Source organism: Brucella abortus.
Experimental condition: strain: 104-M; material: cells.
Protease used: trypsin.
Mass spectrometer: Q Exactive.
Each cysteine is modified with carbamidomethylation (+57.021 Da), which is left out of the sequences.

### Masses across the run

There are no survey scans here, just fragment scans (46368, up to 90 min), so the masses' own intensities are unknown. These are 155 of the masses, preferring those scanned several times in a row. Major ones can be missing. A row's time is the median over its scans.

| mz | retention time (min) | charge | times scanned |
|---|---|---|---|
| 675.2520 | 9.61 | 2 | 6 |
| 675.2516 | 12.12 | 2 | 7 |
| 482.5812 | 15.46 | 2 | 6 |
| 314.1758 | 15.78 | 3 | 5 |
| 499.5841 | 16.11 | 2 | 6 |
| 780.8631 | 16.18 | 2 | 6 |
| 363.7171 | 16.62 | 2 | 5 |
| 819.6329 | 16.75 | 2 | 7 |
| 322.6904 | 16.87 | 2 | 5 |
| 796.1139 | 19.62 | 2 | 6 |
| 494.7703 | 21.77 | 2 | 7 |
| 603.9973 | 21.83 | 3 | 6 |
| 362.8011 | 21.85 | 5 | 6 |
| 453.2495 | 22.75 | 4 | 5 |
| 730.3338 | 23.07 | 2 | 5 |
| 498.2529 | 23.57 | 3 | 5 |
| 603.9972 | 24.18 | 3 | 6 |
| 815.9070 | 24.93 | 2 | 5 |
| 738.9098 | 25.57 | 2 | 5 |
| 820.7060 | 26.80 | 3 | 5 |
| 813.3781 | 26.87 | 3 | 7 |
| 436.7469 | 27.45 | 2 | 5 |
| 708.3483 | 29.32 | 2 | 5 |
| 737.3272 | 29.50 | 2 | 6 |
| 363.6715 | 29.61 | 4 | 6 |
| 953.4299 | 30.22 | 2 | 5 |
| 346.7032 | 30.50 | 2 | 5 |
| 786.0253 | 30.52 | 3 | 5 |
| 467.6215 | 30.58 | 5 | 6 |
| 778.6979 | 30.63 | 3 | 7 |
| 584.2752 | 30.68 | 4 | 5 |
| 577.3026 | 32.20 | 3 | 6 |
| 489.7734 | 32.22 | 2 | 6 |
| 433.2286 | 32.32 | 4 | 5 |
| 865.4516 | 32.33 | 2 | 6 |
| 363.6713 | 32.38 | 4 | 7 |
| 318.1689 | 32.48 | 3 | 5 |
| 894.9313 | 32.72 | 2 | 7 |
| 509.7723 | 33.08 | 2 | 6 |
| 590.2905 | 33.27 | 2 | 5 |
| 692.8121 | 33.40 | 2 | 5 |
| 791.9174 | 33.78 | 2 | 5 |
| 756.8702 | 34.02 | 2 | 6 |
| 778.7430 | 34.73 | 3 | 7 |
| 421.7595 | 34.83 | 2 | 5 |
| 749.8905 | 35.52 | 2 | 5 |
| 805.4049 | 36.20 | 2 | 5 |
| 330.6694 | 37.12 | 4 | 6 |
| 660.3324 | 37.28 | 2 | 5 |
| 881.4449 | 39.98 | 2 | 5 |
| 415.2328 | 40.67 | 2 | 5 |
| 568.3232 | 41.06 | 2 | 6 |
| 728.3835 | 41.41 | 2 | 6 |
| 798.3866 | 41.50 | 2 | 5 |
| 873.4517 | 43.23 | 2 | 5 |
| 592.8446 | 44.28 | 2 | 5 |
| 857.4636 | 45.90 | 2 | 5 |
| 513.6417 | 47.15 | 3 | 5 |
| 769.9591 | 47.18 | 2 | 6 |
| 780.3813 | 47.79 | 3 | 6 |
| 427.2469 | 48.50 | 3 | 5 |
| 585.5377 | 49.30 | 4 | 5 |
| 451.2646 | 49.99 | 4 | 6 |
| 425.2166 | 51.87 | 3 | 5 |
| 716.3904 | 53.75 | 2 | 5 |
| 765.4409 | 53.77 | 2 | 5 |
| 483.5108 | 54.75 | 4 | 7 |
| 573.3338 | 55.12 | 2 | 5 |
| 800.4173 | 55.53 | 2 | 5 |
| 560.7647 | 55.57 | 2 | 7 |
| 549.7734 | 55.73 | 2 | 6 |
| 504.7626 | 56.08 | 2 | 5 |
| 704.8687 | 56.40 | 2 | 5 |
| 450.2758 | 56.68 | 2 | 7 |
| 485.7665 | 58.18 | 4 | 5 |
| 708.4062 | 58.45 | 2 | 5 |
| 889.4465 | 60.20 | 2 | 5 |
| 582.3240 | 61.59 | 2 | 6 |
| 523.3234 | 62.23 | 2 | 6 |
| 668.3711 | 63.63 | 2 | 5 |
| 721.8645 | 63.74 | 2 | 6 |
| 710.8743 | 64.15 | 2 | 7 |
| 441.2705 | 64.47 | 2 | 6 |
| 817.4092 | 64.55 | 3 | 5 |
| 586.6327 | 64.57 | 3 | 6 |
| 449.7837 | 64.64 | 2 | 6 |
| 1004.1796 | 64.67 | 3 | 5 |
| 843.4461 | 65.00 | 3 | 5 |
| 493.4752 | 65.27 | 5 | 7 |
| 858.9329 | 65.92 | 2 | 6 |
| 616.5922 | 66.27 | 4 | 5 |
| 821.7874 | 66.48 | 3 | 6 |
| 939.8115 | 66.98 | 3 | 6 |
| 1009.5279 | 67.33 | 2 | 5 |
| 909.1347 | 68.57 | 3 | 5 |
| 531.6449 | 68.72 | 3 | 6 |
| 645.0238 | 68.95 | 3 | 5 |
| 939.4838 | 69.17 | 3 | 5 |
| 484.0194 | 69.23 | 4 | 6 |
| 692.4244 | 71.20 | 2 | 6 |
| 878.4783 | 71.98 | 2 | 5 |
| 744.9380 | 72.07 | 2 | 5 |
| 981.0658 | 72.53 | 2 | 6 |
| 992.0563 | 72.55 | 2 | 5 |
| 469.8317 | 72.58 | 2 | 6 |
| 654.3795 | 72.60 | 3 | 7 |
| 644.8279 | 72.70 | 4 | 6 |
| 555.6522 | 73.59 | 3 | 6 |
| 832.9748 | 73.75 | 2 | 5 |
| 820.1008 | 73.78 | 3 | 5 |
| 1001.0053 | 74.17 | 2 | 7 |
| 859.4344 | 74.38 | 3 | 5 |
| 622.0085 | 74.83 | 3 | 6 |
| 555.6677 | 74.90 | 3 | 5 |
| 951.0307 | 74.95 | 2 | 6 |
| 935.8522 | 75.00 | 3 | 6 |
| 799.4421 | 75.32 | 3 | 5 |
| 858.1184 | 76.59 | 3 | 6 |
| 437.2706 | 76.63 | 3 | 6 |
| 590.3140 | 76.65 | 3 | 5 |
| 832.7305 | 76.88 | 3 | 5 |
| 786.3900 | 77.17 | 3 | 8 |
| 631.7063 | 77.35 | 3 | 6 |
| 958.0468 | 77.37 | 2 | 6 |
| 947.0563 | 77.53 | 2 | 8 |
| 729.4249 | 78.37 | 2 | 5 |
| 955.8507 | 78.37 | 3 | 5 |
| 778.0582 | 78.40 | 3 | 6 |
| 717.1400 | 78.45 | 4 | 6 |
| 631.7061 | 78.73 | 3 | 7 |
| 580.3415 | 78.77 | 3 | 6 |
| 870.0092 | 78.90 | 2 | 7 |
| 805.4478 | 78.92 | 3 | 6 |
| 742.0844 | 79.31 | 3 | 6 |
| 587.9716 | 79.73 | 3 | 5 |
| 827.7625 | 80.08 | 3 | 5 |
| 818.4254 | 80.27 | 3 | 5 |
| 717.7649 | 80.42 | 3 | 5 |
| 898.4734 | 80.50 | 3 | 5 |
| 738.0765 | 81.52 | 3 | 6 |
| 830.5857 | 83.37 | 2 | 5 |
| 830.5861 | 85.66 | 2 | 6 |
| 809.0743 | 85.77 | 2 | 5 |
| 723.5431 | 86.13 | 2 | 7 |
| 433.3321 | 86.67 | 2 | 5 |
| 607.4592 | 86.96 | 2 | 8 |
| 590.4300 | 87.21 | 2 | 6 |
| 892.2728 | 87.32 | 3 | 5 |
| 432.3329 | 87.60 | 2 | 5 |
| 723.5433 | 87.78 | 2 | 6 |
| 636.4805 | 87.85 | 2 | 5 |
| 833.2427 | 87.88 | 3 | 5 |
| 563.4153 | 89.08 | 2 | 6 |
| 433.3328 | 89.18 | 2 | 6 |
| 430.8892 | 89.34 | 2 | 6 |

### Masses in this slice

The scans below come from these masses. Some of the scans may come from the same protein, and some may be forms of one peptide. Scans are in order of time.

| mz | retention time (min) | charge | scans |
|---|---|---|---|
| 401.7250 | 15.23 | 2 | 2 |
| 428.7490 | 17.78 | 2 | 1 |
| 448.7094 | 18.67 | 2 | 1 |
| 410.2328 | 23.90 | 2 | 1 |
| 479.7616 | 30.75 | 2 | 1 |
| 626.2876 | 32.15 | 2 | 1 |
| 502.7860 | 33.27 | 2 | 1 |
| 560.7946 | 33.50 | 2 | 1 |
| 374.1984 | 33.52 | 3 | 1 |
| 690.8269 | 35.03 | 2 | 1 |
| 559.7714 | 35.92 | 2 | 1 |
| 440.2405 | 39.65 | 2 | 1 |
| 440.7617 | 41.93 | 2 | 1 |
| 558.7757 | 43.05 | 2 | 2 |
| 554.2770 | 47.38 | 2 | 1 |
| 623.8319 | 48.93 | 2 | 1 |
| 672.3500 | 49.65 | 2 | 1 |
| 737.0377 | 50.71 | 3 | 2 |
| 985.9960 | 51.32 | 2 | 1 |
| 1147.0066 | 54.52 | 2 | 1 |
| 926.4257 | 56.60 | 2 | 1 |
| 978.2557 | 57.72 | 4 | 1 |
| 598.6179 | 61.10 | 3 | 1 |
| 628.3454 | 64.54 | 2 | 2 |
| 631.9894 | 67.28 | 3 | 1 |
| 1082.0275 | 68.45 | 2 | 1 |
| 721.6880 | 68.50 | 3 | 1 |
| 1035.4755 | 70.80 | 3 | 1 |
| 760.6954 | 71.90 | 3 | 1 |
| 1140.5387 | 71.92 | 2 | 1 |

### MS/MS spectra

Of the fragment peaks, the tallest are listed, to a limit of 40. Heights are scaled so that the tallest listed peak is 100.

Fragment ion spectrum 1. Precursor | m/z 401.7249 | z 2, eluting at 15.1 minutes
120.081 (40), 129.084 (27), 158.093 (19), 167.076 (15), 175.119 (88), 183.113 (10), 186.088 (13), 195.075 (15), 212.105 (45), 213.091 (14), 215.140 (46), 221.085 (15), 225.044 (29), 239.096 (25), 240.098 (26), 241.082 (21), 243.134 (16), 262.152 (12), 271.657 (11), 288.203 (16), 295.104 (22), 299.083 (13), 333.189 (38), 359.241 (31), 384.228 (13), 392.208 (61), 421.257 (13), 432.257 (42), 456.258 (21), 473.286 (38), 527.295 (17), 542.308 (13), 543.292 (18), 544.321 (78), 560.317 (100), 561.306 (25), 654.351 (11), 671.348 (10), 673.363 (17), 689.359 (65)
Best match: IEQVASR
Certainty: almost certain, 99%
Annotation:
mz,ion
158.093,y1-NH3
175.119,y1
215.140,a2
243.134,b2
262.152,y2
271.657,y5-H2O^2+
333.189,y3
432.257,y4
542.308,y5-H2O
543.292,y5-NH3
560.317,y5
671.348,y6-H2O
689.359,y6

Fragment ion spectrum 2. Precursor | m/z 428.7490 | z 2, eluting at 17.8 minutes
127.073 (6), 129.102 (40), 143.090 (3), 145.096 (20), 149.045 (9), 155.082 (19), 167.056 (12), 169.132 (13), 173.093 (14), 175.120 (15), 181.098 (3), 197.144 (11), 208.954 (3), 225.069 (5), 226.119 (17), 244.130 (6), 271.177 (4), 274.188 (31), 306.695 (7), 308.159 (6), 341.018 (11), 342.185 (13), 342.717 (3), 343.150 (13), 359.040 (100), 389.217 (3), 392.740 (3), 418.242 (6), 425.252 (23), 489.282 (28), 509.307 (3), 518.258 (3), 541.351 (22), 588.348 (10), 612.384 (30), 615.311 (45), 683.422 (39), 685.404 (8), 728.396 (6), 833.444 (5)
Best match: KLPEDVR
Certainty: almost certain, 99%
Annotation:
mz,ion
175.120,y1
274.188,y2
308.159,y5^2+
389.217,y3
518.258,y4
615.311,y5
728.396,y6

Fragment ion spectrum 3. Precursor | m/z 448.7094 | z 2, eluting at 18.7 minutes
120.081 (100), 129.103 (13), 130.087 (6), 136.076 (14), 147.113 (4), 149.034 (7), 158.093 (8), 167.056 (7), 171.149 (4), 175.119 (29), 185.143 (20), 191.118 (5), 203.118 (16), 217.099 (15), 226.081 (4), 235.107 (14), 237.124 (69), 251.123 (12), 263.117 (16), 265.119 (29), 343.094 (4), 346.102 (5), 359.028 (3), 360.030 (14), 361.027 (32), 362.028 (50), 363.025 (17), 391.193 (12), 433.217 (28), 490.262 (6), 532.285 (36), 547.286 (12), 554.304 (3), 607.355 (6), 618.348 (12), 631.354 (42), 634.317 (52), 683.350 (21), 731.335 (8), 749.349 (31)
Best match: FDSGVSER
Certainty: almost certain, 98%
Annotation:
mz,ion
120.081,imm F
158.093,y1-NH3
175.119,y1
235.107,a2
237.124,y4-NH3^2+
391.193,y3
490.262,y4
547.286,y5
634.317,y6
731.335,y7-H2O
749.349,y7

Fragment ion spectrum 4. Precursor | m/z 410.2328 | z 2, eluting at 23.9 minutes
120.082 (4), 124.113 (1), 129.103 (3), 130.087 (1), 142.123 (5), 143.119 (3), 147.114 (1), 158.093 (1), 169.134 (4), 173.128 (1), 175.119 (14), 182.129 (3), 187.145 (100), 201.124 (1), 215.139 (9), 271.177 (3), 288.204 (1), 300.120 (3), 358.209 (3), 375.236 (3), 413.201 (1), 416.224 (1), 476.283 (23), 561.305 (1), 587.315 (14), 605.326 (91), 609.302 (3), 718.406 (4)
Best match: TIETSIR
Certainty: almost certain, 99%
Annotation:
mz,ion
158.093,y1-NH3
173.128,int SI-CO
175.119,y1
187.145,a2
201.124,int SI
215.139,b2
271.177,y2-NH3
288.204,y2
358.209,y3-NH3
375.236,y3
476.283,y4
587.315,y5-H2O
605.326,y5
718.406,y6

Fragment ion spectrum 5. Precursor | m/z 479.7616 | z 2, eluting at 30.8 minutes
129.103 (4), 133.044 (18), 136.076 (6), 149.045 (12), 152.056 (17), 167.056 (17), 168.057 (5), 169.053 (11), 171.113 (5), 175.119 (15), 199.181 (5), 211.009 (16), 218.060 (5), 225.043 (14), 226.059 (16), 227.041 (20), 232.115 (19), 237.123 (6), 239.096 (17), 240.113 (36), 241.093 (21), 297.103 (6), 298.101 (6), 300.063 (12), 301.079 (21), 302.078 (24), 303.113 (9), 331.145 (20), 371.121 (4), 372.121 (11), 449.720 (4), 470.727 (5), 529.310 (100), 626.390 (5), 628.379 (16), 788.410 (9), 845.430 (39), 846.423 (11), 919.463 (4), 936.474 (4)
Best match: IGCVPSVAR
Certainty: almost certain, 99%
Annotation:
mz,ion
133.044,imm C(cam)
171.113,b2
175.119,y1
331.145,b3
529.310,y5
628.379,y6
788.410,y7
845.430,y8

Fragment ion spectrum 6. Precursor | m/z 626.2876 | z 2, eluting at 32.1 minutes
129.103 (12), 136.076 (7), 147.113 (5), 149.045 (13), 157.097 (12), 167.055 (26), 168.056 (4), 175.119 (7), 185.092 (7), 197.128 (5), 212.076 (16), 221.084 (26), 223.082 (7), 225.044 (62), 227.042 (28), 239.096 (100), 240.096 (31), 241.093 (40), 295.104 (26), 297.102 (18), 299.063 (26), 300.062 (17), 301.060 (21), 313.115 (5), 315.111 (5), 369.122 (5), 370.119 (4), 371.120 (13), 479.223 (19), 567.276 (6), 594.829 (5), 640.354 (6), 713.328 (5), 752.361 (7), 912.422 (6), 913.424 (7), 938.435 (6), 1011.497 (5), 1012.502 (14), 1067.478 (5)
Best match: SPEWNAEYQK
Certainty: highly likely, 90%
Annotation:
mz,ion
129.103,y1-H2O
136.076,imm Y
147.113,y1
157.097,a2
185.092,b2
567.276,y4
752.361,y6
938.435,y7
1067.478,y8

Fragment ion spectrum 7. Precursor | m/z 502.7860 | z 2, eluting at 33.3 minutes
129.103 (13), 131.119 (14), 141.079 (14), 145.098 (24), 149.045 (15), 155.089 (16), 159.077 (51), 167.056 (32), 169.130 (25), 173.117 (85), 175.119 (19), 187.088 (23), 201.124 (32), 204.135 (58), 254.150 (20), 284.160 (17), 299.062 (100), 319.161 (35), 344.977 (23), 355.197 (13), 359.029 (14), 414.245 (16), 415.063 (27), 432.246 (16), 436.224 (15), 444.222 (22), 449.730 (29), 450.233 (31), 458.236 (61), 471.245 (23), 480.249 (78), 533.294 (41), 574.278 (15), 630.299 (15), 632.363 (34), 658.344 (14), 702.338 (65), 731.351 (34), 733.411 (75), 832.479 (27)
Best match: ATVTVTIDGK
Certainty: almost certain, 99%
Annotation:
mz,ion
129.103,y1-H2O
145.098,a2
204.135,y2
254.150,b3-H2O
319.161,y3
355.197,b4-H2O
432.246,y4
533.294,y5
632.363,y6
733.411,y7
832.479,y8

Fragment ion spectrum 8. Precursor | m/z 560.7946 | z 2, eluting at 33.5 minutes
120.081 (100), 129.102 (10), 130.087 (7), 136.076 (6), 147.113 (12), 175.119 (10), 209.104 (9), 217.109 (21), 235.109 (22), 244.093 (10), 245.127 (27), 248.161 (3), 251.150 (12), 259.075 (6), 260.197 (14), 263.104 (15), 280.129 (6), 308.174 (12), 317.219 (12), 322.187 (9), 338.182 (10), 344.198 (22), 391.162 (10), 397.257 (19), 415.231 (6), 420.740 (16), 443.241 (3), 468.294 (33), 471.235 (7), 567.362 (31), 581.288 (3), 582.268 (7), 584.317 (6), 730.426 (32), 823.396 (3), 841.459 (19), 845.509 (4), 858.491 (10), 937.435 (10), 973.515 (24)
Best match: FDQYVAHLK
Certainty: almost certain, 99%
Annotation:
mz,ion
120.081,imm F
129.102,y1-H2O
130.087,y1-NH3
136.076,imm Y
147.113,y1
209.104,int AH
235.109,a2
244.093,int DQ
251.150,int HL
260.197,y2
263.104,b2
308.174,int VAH
322.187,int AHL
391.162,b3
397.257,y3
468.294,y4
471.235,int YVAH
567.362,y5
730.426,y6
841.459,y7-NH3
858.491,y7
973.515,y8

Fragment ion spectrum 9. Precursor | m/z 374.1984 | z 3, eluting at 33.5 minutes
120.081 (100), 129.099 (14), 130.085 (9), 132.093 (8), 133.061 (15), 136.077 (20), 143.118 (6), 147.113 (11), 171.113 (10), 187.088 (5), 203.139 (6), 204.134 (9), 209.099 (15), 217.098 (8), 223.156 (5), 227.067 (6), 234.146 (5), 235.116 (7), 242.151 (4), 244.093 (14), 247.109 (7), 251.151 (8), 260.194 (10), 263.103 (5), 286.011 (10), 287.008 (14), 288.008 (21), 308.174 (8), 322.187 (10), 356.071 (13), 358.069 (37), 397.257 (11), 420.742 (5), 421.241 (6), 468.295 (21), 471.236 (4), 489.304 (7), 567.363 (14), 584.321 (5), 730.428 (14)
Same neutral mass as scan 8, at another charge and at about the same time. The peaks in common include that scan's b2, y1, y3, y4, y5 and y6.
Best match: FDQYVAHLK
Certainty: almost certain, 99%
Annotation:
mz,ion
120.081,imm F
130.085,y1-NH3
136.077,imm Y
143.118,int VA-CO
147.113,y1
171.113,int VA
223.156,int HL-CO
244.093,int DQ
251.151,int HL
263.103,b2
308.174,int VAH
322.187,int AHL
397.257,y3
468.295,y4
471.236,int YVAH
567.363,y5
730.428,y6

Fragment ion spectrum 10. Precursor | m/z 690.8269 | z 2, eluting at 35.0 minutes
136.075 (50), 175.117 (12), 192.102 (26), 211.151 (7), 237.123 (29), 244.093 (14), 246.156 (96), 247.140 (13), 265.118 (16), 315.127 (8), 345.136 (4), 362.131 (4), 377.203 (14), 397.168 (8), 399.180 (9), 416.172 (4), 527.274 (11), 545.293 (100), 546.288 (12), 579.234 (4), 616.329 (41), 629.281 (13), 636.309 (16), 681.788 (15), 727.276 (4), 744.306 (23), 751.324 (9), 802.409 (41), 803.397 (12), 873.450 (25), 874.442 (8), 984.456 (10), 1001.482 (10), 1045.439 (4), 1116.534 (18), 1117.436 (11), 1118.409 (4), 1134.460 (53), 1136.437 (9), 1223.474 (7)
Best match: YTDQAWAPATEK
Certainty: almost certain, 99%
Annotation:
mz,ion
136.075,imm Y
237.123,a2
244.093,int DQ
265.118,b2
362.131,b3-H2O
377.203,y3
545.293,y5
616.329,y6
802.409,y7
873.450,y8
1116.534,y10
Another precursor seems to contribute: RGNWDDQFDAR (2+), giving y1 175.117, y2 246.156, b5 629.281, y5 636.309, b6 744.306, b9 1134.460

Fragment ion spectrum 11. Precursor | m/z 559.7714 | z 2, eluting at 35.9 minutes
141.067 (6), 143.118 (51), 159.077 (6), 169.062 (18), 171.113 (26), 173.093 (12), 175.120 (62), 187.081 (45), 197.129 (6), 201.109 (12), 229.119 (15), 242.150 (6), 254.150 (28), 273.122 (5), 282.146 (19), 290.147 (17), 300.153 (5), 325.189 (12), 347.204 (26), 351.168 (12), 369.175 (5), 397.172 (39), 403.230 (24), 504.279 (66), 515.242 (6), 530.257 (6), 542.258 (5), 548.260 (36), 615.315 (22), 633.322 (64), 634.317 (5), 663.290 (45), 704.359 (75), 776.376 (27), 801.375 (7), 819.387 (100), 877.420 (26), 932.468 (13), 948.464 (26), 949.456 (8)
Best match: EGLDAETLDR
Certainty: almost certain, 99%
Annotation:
mz,ion
143.118,int GL-CO
159.077,a2
169.062,b2-H2O
171.113,int GL
175.120,y1
229.119,int LD
273.122,y2-NH3
282.146,b3-H2O
290.147,y2
300.153,b3
397.172,b4-H2O
403.230,y3
504.279,y4
615.315,y5-H2O
633.322,y5
704.359,y6
801.375,y7-H2O
819.387,y7
932.468,y8

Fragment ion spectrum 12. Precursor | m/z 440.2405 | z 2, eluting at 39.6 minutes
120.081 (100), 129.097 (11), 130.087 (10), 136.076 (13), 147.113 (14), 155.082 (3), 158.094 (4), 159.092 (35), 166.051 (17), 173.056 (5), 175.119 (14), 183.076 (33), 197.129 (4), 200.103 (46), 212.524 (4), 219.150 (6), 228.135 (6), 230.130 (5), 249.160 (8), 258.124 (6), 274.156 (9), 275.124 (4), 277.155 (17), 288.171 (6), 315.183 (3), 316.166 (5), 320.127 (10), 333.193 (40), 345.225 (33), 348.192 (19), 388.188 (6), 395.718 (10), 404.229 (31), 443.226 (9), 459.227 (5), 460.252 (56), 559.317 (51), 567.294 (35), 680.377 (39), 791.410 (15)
Best match: AQIYAWK
Certainty: almost certain, 99%
Annotation:
mz,ion
130.087,y1-NH3
136.076,imm Y
147.113,y1
159.092,imm W
183.076,b2-NH3
200.103,b2
230.130,int AW-CO
249.160,int IY-CO
258.124,int AW
277.155,int IY
315.183,y2-H2O
316.166,y2-NH3
333.193,y2
348.192,int IYA
404.229,y3
459.227,b4-NH3
567.294,y4
680.377,y5
791.410,y6-NH3

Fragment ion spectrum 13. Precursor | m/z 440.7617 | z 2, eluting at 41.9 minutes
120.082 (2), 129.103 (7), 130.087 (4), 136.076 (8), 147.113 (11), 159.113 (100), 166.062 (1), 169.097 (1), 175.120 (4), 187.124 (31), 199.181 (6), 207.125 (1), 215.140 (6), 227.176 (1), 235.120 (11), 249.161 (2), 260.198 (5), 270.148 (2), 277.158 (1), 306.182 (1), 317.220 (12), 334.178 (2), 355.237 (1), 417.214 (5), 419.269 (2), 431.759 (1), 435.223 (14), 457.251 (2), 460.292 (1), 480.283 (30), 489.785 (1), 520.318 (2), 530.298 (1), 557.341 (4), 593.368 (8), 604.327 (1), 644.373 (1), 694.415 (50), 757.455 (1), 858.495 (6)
Best match: SVTIYGIK
Certainty: almost certain, 99%
Annotation:
mz,ion
129.103,y1-H2O
130.087,y1-NH3
136.076,imm Y
147.113,y1
159.113,a2
169.097,b2-H2O
215.140,int TI
249.161,int IY-CO
260.198,y2
270.148,b3-H2O
277.158,int IY
317.220,y3
334.178,int IYG
431.759,parent-H2O^2+
435.223,int TIYG
480.283,y4
593.368,y5
694.415,y6
Another precursor seems to contribute: LLPHTLSPATIR (3+), giving y1 175.120, b2 227.176, y4 460.292, y5 557.341, y6 644.373, y7 757.455

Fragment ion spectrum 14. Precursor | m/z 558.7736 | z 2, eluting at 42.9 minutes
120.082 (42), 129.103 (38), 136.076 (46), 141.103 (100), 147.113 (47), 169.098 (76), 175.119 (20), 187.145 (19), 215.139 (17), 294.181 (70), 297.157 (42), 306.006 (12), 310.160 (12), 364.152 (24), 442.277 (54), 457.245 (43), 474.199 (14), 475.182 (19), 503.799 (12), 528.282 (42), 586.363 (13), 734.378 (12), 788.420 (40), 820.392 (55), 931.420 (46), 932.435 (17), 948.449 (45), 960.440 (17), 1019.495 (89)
Best match: PAQYEAYFK
Certainty: almost certain, 99%
Annotation:
mz,ion
120.082,imm F
129.103,y1-H2O
136.076,imm Y
141.103,a2
147.113,y1
169.098,b2
294.181,y2
297.157,b3
364.152,int YEA
457.245,y3
528.282,y4
820.392,y6
931.420,y7-NH3
948.449,y7
1019.495,y8

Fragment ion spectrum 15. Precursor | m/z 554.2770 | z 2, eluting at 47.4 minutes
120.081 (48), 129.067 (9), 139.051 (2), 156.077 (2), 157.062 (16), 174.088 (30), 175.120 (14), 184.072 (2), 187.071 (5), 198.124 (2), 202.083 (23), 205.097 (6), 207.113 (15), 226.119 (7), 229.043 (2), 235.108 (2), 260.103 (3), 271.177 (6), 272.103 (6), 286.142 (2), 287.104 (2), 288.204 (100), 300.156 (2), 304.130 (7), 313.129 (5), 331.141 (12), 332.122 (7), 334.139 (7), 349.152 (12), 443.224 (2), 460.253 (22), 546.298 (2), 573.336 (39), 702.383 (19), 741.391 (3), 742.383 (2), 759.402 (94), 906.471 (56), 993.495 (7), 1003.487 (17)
Best match: NSFGEIGDLR
Certainty: almost certain, 99%
Annotation:
mz,ion
120.081,imm F
174.088,a2
175.120,y1
184.072,b2-H2O
187.071,int GE
202.083,b2
205.097,int FG
207.113,int SF-CO
235.108,int SF
271.177,y2-NH3
286.142,int IGD
288.204,y2
300.156,int GEI
331.141,b3-H2O
332.122,b3-NH3
334.139,int FGE
349.152,b3
443.224,y4-NH3
460.253,y4
573.336,y5
702.383,y6
741.391,y7-H2O
742.383,y7-NH3
759.402,y7
906.471,y8
993.495,y9

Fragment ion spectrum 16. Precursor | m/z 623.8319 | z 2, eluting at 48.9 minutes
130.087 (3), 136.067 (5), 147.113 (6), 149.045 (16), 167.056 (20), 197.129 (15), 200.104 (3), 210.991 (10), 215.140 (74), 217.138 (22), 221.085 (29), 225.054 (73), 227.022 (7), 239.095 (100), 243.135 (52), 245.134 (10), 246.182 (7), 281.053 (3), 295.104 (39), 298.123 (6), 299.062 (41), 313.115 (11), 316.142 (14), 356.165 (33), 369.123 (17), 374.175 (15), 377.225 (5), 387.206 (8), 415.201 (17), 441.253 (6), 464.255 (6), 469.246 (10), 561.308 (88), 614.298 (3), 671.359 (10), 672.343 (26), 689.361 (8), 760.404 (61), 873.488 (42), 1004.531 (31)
Best match: ELMLAQPSMVK
Certainty: almost certain, 99%
Annotation:
mz,ion
130.087,y1-NH3
147.113,y1
200.104,int AQ
215.140,a2
217.138,int LM-CO
243.135,b2
245.134,int LM
246.182,y2
356.165,b3-H2O
374.175,b3
377.225,y3
415.201,int PSMV
464.255,y4
469.246,b4-H2O
561.308,y5
671.359,y6-H2O
672.343,y6-NH3
689.361,y6
760.404,y7
873.488,y8
1004.531,y9

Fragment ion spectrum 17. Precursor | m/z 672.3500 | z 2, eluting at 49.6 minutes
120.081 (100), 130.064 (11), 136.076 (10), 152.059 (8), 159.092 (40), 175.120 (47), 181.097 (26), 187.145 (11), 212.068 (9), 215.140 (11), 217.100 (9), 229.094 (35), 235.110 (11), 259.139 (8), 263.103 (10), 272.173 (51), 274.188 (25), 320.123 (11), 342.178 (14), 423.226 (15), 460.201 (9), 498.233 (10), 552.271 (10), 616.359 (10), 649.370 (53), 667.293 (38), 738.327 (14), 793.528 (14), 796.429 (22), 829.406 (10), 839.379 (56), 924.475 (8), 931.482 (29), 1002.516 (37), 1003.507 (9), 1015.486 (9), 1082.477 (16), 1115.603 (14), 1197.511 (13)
Best match: NNLATQVVDDVR
Certainty: highly likely, 90%
Annotation:
mz,ion
175.120,y1
212.068,b2-NH3
229.094,b2
274.188,y2
342.178,b3
931.482,y8
1002.516,y9
1115.603,y10

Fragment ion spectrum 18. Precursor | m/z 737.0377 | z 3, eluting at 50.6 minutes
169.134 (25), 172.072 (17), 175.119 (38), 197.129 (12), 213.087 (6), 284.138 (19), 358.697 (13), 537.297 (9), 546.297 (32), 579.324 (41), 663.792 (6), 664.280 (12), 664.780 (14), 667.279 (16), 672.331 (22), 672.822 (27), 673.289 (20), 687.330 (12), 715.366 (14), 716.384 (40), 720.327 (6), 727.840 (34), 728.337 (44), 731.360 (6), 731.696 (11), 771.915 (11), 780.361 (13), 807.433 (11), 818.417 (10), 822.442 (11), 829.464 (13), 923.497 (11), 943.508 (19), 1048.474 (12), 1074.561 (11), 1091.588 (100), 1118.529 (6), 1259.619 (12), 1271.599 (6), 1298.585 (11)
Best match: GNAESHAIGLGQMNLHGYLAR
Certainty: almost certain, 99%
Annotation:
mz,ion
172.072,b2
175.119,y1
358.697,y6^2+
579.324,y5
667.279,b7
715.366,y13^2+
716.384,y6
731.360,parent-NH3^3+
731.696,parent-NH3^3+ isotope
771.915,y14^2+
780.361,b8
807.433,y15^2+
829.464,y7
943.508,y8
1074.561,y9
1118.529,b12-NH3
1259.619,y11

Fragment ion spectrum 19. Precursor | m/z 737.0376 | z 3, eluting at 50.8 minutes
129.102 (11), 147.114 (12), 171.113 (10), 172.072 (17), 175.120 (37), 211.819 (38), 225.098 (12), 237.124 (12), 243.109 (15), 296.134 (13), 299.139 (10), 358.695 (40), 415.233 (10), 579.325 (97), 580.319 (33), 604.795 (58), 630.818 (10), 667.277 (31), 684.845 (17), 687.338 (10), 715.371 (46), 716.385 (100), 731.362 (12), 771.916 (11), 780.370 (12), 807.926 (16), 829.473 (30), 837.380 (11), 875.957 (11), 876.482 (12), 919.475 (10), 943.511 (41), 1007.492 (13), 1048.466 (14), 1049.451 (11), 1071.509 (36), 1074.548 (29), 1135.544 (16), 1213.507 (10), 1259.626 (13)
The same precursor as scan 18 and at about the same time. Recurring here: that scan's y6, y6^2+, y7, y8, y9, y11, y13^2+ and y14^2+.
Best match: GNAESHAIGLGQMNLHGYLAR
Certainty: almost certain, 99%
Annotation:
mz,ion
171.113,int IG
172.072,b2
175.120,y1
225.098,b3-H2O
243.109,b3
296.134,int SHA
358.695,y6^2+
415.233,y7^2+
579.325,y5
667.277,b7
715.371,y13^2+
716.385,y6
731.362,parent-NH3^3+
771.916,y14^2+
780.370,b8
829.473,y7
837.380,b9
875.957,y16^2+
919.475,y17^2+
943.511,y8
1007.492,b11
1074.548,y9
1135.544,b12
1259.626,y11

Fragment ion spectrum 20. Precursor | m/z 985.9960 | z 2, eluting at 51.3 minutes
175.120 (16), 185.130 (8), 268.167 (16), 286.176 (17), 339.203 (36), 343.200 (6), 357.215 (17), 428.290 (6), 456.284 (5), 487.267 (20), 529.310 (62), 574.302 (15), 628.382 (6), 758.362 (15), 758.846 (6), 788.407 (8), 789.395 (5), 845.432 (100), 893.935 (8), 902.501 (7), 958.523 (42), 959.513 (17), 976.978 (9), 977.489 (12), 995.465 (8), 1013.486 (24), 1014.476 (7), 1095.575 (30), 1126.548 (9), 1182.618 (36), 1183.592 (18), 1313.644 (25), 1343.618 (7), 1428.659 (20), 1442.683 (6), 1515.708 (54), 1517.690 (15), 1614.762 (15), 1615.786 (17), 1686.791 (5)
Compared with scan 5, the neutral mass is about 1012.47 Da heavier. The peaks in common include that scan's y1, y5, y6, y7 and y8. Shifted by that mass: that scan's b2 to 1183.592 (b12 here), b3 to 1343.618 (b13 here).
Best match: ALTAVSDMSHIGCVPSVAR
Certainty: almost certain, 99%
Annotation:
mz,ion
175.120,y1
185.130,b2
268.167,b3-H2O
286.176,b3
339.203,b4-H2O
357.215,b4
428.290,a5
456.284,b5
529.310,y5
628.382,y6
758.362,y14^2+
788.407,y7
789.395,b8
845.432,y8
893.935,y17^2+
958.523,y9
976.978,parent-H2O^2+
977.489,parent-NH3^2+
995.465,b10-H2O
1013.486,b10
1095.575,y10
1126.548,b11
1182.618,y11
1183.592,b12
1313.644,y12
1343.618,b13
1428.659,y13
1442.683,b14
1515.708,y14
1614.762,y15

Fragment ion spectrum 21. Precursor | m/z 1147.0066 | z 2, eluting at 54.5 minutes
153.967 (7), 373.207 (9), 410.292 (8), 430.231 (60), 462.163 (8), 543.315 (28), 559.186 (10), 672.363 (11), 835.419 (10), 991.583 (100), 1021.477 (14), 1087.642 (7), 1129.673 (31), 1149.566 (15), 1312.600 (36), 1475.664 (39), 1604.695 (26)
Best match: MTNDNLEYYQDAYEIGPEK
Certainty: almost certain, 99%
Annotation:
mz,ion
373.207,y3
430.231,y4
462.163,b4
543.315,y5
559.186,b5-NH3
672.363,y6
835.419,y7
1021.477,y9
1312.600,y11
1475.664,y12
1604.695,y13

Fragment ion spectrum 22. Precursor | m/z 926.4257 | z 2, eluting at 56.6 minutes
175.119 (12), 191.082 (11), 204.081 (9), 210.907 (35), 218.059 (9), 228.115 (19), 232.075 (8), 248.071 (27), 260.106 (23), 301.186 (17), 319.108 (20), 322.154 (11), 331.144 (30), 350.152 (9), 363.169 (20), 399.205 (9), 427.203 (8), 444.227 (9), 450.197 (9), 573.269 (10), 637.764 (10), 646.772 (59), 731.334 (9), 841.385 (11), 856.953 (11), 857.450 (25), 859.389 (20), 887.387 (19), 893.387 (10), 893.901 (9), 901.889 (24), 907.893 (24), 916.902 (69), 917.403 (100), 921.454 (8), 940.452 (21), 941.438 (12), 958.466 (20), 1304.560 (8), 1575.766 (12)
Best match: QMALEGTQVQGCVSCAL
Certainty: almost certain, 99%
Annotation:
mz,ion
260.106,b2
319.108,int SCA
331.144,b3
363.169,y3
427.203,b4-NH3
444.227,b4
450.197,y4
573.269,b5
731.334,b7
841.385,b8-H2O
859.389,b8
917.403,parent-H2O^2+
940.452,b9-H2O
941.438,b9-NH3
958.466,b9

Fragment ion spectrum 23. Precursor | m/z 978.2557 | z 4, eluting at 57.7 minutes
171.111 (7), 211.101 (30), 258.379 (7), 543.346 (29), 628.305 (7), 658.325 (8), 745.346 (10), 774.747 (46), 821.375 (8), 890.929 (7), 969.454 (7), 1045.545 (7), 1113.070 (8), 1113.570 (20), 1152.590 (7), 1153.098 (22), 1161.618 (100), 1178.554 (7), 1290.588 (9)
Best match: AVMEGGLYNQNLQAVPPTGSISYINHSTSSIHPIVSK
Certainty: about even, 60%
Annotation:
mz,ion
171.111,b2
543.346,y5
658.325,b7
774.747,y22^3+
821.375,b8
1113.070,y21^2+
1113.570,y21^2+ isotope
1152.590,y22-H2O^2+
1153.098,y22-NH3^2+
1161.618,y22^2+
1290.588,b12

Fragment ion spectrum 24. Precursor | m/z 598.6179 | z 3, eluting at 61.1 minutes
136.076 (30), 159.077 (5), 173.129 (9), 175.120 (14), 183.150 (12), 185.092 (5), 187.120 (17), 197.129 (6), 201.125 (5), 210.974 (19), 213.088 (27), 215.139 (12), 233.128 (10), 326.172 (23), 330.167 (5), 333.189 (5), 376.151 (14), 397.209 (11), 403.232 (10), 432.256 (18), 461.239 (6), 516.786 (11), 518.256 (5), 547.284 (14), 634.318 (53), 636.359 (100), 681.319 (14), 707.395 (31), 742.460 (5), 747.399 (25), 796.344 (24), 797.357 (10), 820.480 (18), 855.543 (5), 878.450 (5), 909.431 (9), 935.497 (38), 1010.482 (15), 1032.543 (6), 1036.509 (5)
Best match: ADSNDAALTGMLSDVASR
Certainty: highly likely, 90%
Annotation:
mz,ion
159.077,a2
175.120,y1
333.189,y3
432.256,y4
547.284,y5
634.318,y6
747.399,y7
878.450,y8
1036.509,y10

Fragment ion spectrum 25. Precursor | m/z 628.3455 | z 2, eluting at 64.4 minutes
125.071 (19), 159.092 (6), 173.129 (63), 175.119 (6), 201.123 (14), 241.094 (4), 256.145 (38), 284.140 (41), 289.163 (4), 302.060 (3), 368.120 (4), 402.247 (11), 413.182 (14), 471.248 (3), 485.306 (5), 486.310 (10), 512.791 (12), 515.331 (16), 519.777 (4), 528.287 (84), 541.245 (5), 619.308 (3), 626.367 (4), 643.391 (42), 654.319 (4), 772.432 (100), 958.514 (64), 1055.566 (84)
Best match: TVPWEQLLNR
Certainty: almost certain, 99%
Annotation:
mz,ion
159.092,imm W
173.129,a2
175.119,y1
201.123,b2
256.145,int PW-CO
284.140,int PW
289.163,y2
402.247,y3
413.182,int PWE
471.248,y7-NH3^2+
515.331,y4
519.777,y8-NH3^2+
528.287,y8^2+
541.245,int PWEQ
626.367,y5-NH3
643.391,y5
772.432,y6
958.514,y7
1055.566,y8

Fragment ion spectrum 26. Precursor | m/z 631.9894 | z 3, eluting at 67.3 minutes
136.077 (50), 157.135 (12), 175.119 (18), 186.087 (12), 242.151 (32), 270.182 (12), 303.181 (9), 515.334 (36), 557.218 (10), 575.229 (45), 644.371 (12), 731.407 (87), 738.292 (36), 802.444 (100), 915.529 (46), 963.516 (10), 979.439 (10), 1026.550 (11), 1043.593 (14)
Best match: CAGSQAYLQLASEVIQR
Certainty: almost certain, 99%
Annotation:
mz,ion
136.077,imm Y
175.119,y1
242.151,int LQ
303.181,y2
515.334,y4
557.218,b6-H2O
575.229,b6
644.371,y5
731.407,y6
738.292,b7
802.444,y7
915.529,y8
979.439,b9
1026.550,y9-NH3
1043.593,y9

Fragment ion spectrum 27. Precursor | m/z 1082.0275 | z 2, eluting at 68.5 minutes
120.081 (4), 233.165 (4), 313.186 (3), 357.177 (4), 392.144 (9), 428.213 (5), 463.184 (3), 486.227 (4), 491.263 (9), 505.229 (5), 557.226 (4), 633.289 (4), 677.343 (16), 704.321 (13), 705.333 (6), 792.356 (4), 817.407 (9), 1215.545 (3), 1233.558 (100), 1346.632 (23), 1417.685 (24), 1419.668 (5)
Best match: IFEDAGIAIPTQDDWCALK
Certainty: highly likely, 90%
Annotation:
mz,ion
120.081,imm F
233.165,a2
313.186,int AGIA
357.177,int DAGI
392.144,int FED
463.184,int FEDA
491.263,y4
505.229,b4
633.289,b6
677.343,y5
792.356,y6
817.407,b8
1215.545,y10-H2O
1233.558,y10
1346.632,y11
1417.685,y12

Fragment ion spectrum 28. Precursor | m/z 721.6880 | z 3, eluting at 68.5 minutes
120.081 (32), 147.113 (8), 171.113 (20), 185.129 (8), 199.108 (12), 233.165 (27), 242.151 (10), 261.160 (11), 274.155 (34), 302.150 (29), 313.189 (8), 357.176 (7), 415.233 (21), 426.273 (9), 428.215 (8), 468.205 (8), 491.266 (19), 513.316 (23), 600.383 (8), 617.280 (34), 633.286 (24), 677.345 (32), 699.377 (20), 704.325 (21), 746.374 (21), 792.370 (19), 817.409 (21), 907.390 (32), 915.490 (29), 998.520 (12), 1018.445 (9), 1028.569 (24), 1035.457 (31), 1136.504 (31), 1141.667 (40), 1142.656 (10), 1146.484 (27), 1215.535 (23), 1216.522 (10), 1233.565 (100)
The same neutral mass as scan 27, in a different charge state and at about the same time. Recurring here: that scan's b6, b8, y4, y5, y6 and y10.
Best match: IFEDAGIAIPTQDDWCALK
Certainty: almost certain, 99%
Annotation:
mz,ion
120.081,imm F
147.113,y1
171.113,int GI
185.129,int IA
199.108,int PT
233.165,a2
242.151,int AGI
261.160,b2
313.189,int AGIA
357.176,int DAGI
491.266,y4
617.280,y10^2+
633.286,b6
677.345,y5
746.374,b7
792.370,y6
817.409,b8
907.390,y7
1035.457,y8
1136.504,y9
1215.535,y10-H2O
1216.522,y10-NH3
1233.565,y10

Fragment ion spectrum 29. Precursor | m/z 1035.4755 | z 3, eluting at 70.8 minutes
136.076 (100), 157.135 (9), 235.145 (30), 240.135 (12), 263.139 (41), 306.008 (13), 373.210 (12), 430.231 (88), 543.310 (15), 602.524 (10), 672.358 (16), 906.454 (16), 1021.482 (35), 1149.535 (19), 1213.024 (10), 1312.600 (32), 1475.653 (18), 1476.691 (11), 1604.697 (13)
Against scan 21, this peptide measures about 811.41 Da heavier. The peaks in common include scan 21's y3, y4, y5, y6, y9, y11, y12 and y13.
Best match: VYYPAAFMTNDNLEYYQDAYEIGPEK
Certainty: highly likely, 90%
Annotation:
mz,ion
136.076,imm Y
235.145,a2
240.135,int PAA
263.139,b2
373.210,y3
430.231,y4
543.310,y5
672.358,y6
906.454,y8
1021.482,y9
1149.535,y10
1312.600,y11
1475.653,y12
1604.697,y13

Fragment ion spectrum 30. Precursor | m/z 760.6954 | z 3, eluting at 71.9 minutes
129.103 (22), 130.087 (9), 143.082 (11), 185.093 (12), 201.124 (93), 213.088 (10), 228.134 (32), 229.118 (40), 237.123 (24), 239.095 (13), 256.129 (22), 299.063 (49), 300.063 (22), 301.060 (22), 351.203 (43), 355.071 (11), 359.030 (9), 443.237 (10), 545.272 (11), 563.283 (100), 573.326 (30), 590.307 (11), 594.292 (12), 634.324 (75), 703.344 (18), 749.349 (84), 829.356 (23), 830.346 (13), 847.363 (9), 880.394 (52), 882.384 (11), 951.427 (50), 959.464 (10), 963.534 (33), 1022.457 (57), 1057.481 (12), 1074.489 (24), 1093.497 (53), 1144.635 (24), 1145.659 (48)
Best match: DISCNLGSLNIAAAMDAPDFGK
Certainty: almost certain, 99%
Annotation:
mz,ion
129.103,y1-H2O
130.087,y1-NH3
143.082,int AA
185.093,int PD-CO
201.124,a2
213.088,int PD
228.134,int NL
229.118,b2
351.203,y3
545.272,y5-H2O
563.283,y5
634.324,y6
749.349,y7
829.356,b8-H2O
847.363,b8
880.394,y8
951.427,y9
1022.457,y10
1074.489,b10
1093.497,y11

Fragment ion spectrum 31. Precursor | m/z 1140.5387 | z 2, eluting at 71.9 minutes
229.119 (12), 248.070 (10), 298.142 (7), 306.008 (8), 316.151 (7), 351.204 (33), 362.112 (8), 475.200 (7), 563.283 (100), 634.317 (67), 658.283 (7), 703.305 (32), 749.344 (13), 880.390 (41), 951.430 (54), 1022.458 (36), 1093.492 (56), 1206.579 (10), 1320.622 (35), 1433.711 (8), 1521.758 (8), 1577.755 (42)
Same neutral mass as scan 30, in a different charge state and at about the same time. The peaks in common include that scan's y3, y5, y6, y7, y8, y9, y10 and y11.
Best match: DISCNLGSLNIAAAMDAPDFGK
Certainty: almost certain, 99%
Annotation:
mz,ion
229.119,b2
248.070,int SC
298.142,b3-H2O
316.151,b3
351.204,y3
362.112,int SCN
563.283,y5
634.317,y6
703.305,b6
749.344,y7
880.390,y8
951.430,y9
1022.458,y10
1093.492,y11
1206.579,y12
1320.622,y13
1433.711,y14
1577.755,y16

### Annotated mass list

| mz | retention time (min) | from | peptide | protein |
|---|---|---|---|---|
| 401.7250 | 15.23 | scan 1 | IEQVASR | Cell division protein ZapA (Q57BF6) |
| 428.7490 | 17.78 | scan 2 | KLPEDVR | ArsC family protein (Q57EZ2) |
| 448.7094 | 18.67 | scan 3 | FDSGVSER | parA |
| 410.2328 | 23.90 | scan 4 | TIETSIR | nrdE |
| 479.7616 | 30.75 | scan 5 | IGCVPSVAR | nrdE |
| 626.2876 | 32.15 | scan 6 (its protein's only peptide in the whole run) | SPEWNAEYQK | DUF459 domain-containing protein (Q57A26) (rests on one peptide) |
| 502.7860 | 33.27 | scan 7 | ATVTVTIDGK | Cell division protein ZapA (Q57BF6) |
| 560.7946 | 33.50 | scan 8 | FDQYVAHLK | Cell division protein ZapA (Q57BF6) |
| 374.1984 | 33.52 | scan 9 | FDQYVAHLK | Cell division protein ZapA (Q57BF6) |
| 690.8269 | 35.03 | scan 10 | YTDQAWAPATEK | nrdE |
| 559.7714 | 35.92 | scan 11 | EGLDAETLDR | ArsC family protein (Q57EZ2) |
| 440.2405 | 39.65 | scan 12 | AQIYAWK | nrdE |
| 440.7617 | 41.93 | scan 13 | SVTIYGIK | ArsC family protein (Q57EZ2) |
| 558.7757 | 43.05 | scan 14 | PAQYEAYFK | ArsC family protein (Q57EZ2) |
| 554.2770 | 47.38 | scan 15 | NSFGEIGDLR | Cell division protein ZapA (Q57BF6) |
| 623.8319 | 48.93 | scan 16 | ELMLAQPSMVK | ArsC family protein (Q57EZ2) |
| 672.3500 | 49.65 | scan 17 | NNLATQVVDDVR | parA |
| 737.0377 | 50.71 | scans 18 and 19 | GNAESHAIGLGQMNLHGYLAR | nrdE |
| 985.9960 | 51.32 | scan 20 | ALTAVSDMSHIGCVPSVAR | nrdE |
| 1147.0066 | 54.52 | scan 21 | MTNDNLEYYQDAYEIGPEK | nrdE |
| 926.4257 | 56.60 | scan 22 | QMALEGTQVQGCVSCAL | nrdE |
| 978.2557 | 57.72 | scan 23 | AVMEGGLYNQNLQAVPPTGSISYINHSTSSIHPIVSK (uncertain) | nrdE, if the peptide is right |
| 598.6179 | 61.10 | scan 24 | ADSNDAALTGMLSDVASR | Cell division protein ZapA (Q57BF6) |
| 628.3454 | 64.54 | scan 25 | TVPWEQLLNR | ArsC family protein (Q57EZ2) |
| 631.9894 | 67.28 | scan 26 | CAGSQAYLQLASEVIQR | parA |
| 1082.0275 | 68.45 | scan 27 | IFEDAGIAIPTQDDWCALK | nrdE |
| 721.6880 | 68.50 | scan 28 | IFEDAGIAIPTQDDWCALK | nrdE |
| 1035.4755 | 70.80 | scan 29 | VYYPAAFMTNDNLEYYQDAYEIGPEK | nrdE |
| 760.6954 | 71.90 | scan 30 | DISCNLGSLNIAAAMDAPDFGK | nrdE |
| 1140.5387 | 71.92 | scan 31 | DISCNLGSLNIAAAMDAPDFGK | nrdE |

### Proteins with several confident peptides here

- Scans 1, 7, 8, 9, 15 and 24: 5 peptides of Cell division protein ZapA (BruAb1_1709, Q57BF6). These scans cover residues 2-11, 32-50 and 91-115 of its 121 residues.
- Scans 2, 11, 13, 14, 16 and 25: 6 peptides of ArsC family protein (BruAb1_0395, Q57EZ2). These scans cover residues 2-9, 36-45, 49-58, 65-71, 81-91 and 107-115 of its 116 residues.
- Scans 3, 17 and 26: 3 peptides of Chromosome partitioning protein ParA (parA, Q57AJ9). These scans cover residues 117-124, 196-207 and 242-258 of its 265 residues.
- Scans 4, 5, 10, 12, 18, 19, 20, 21, 22, 27, 28, 29, 30 and 31: 11 peptides of Ribonucleoside-diphosphate reductase (nrdE, Q577C8). These scans cover residues 411-479, 536-547, 551-569, 619-644, 678-684 and 697-713 of its 713 residues. Scan 23 may belong here too.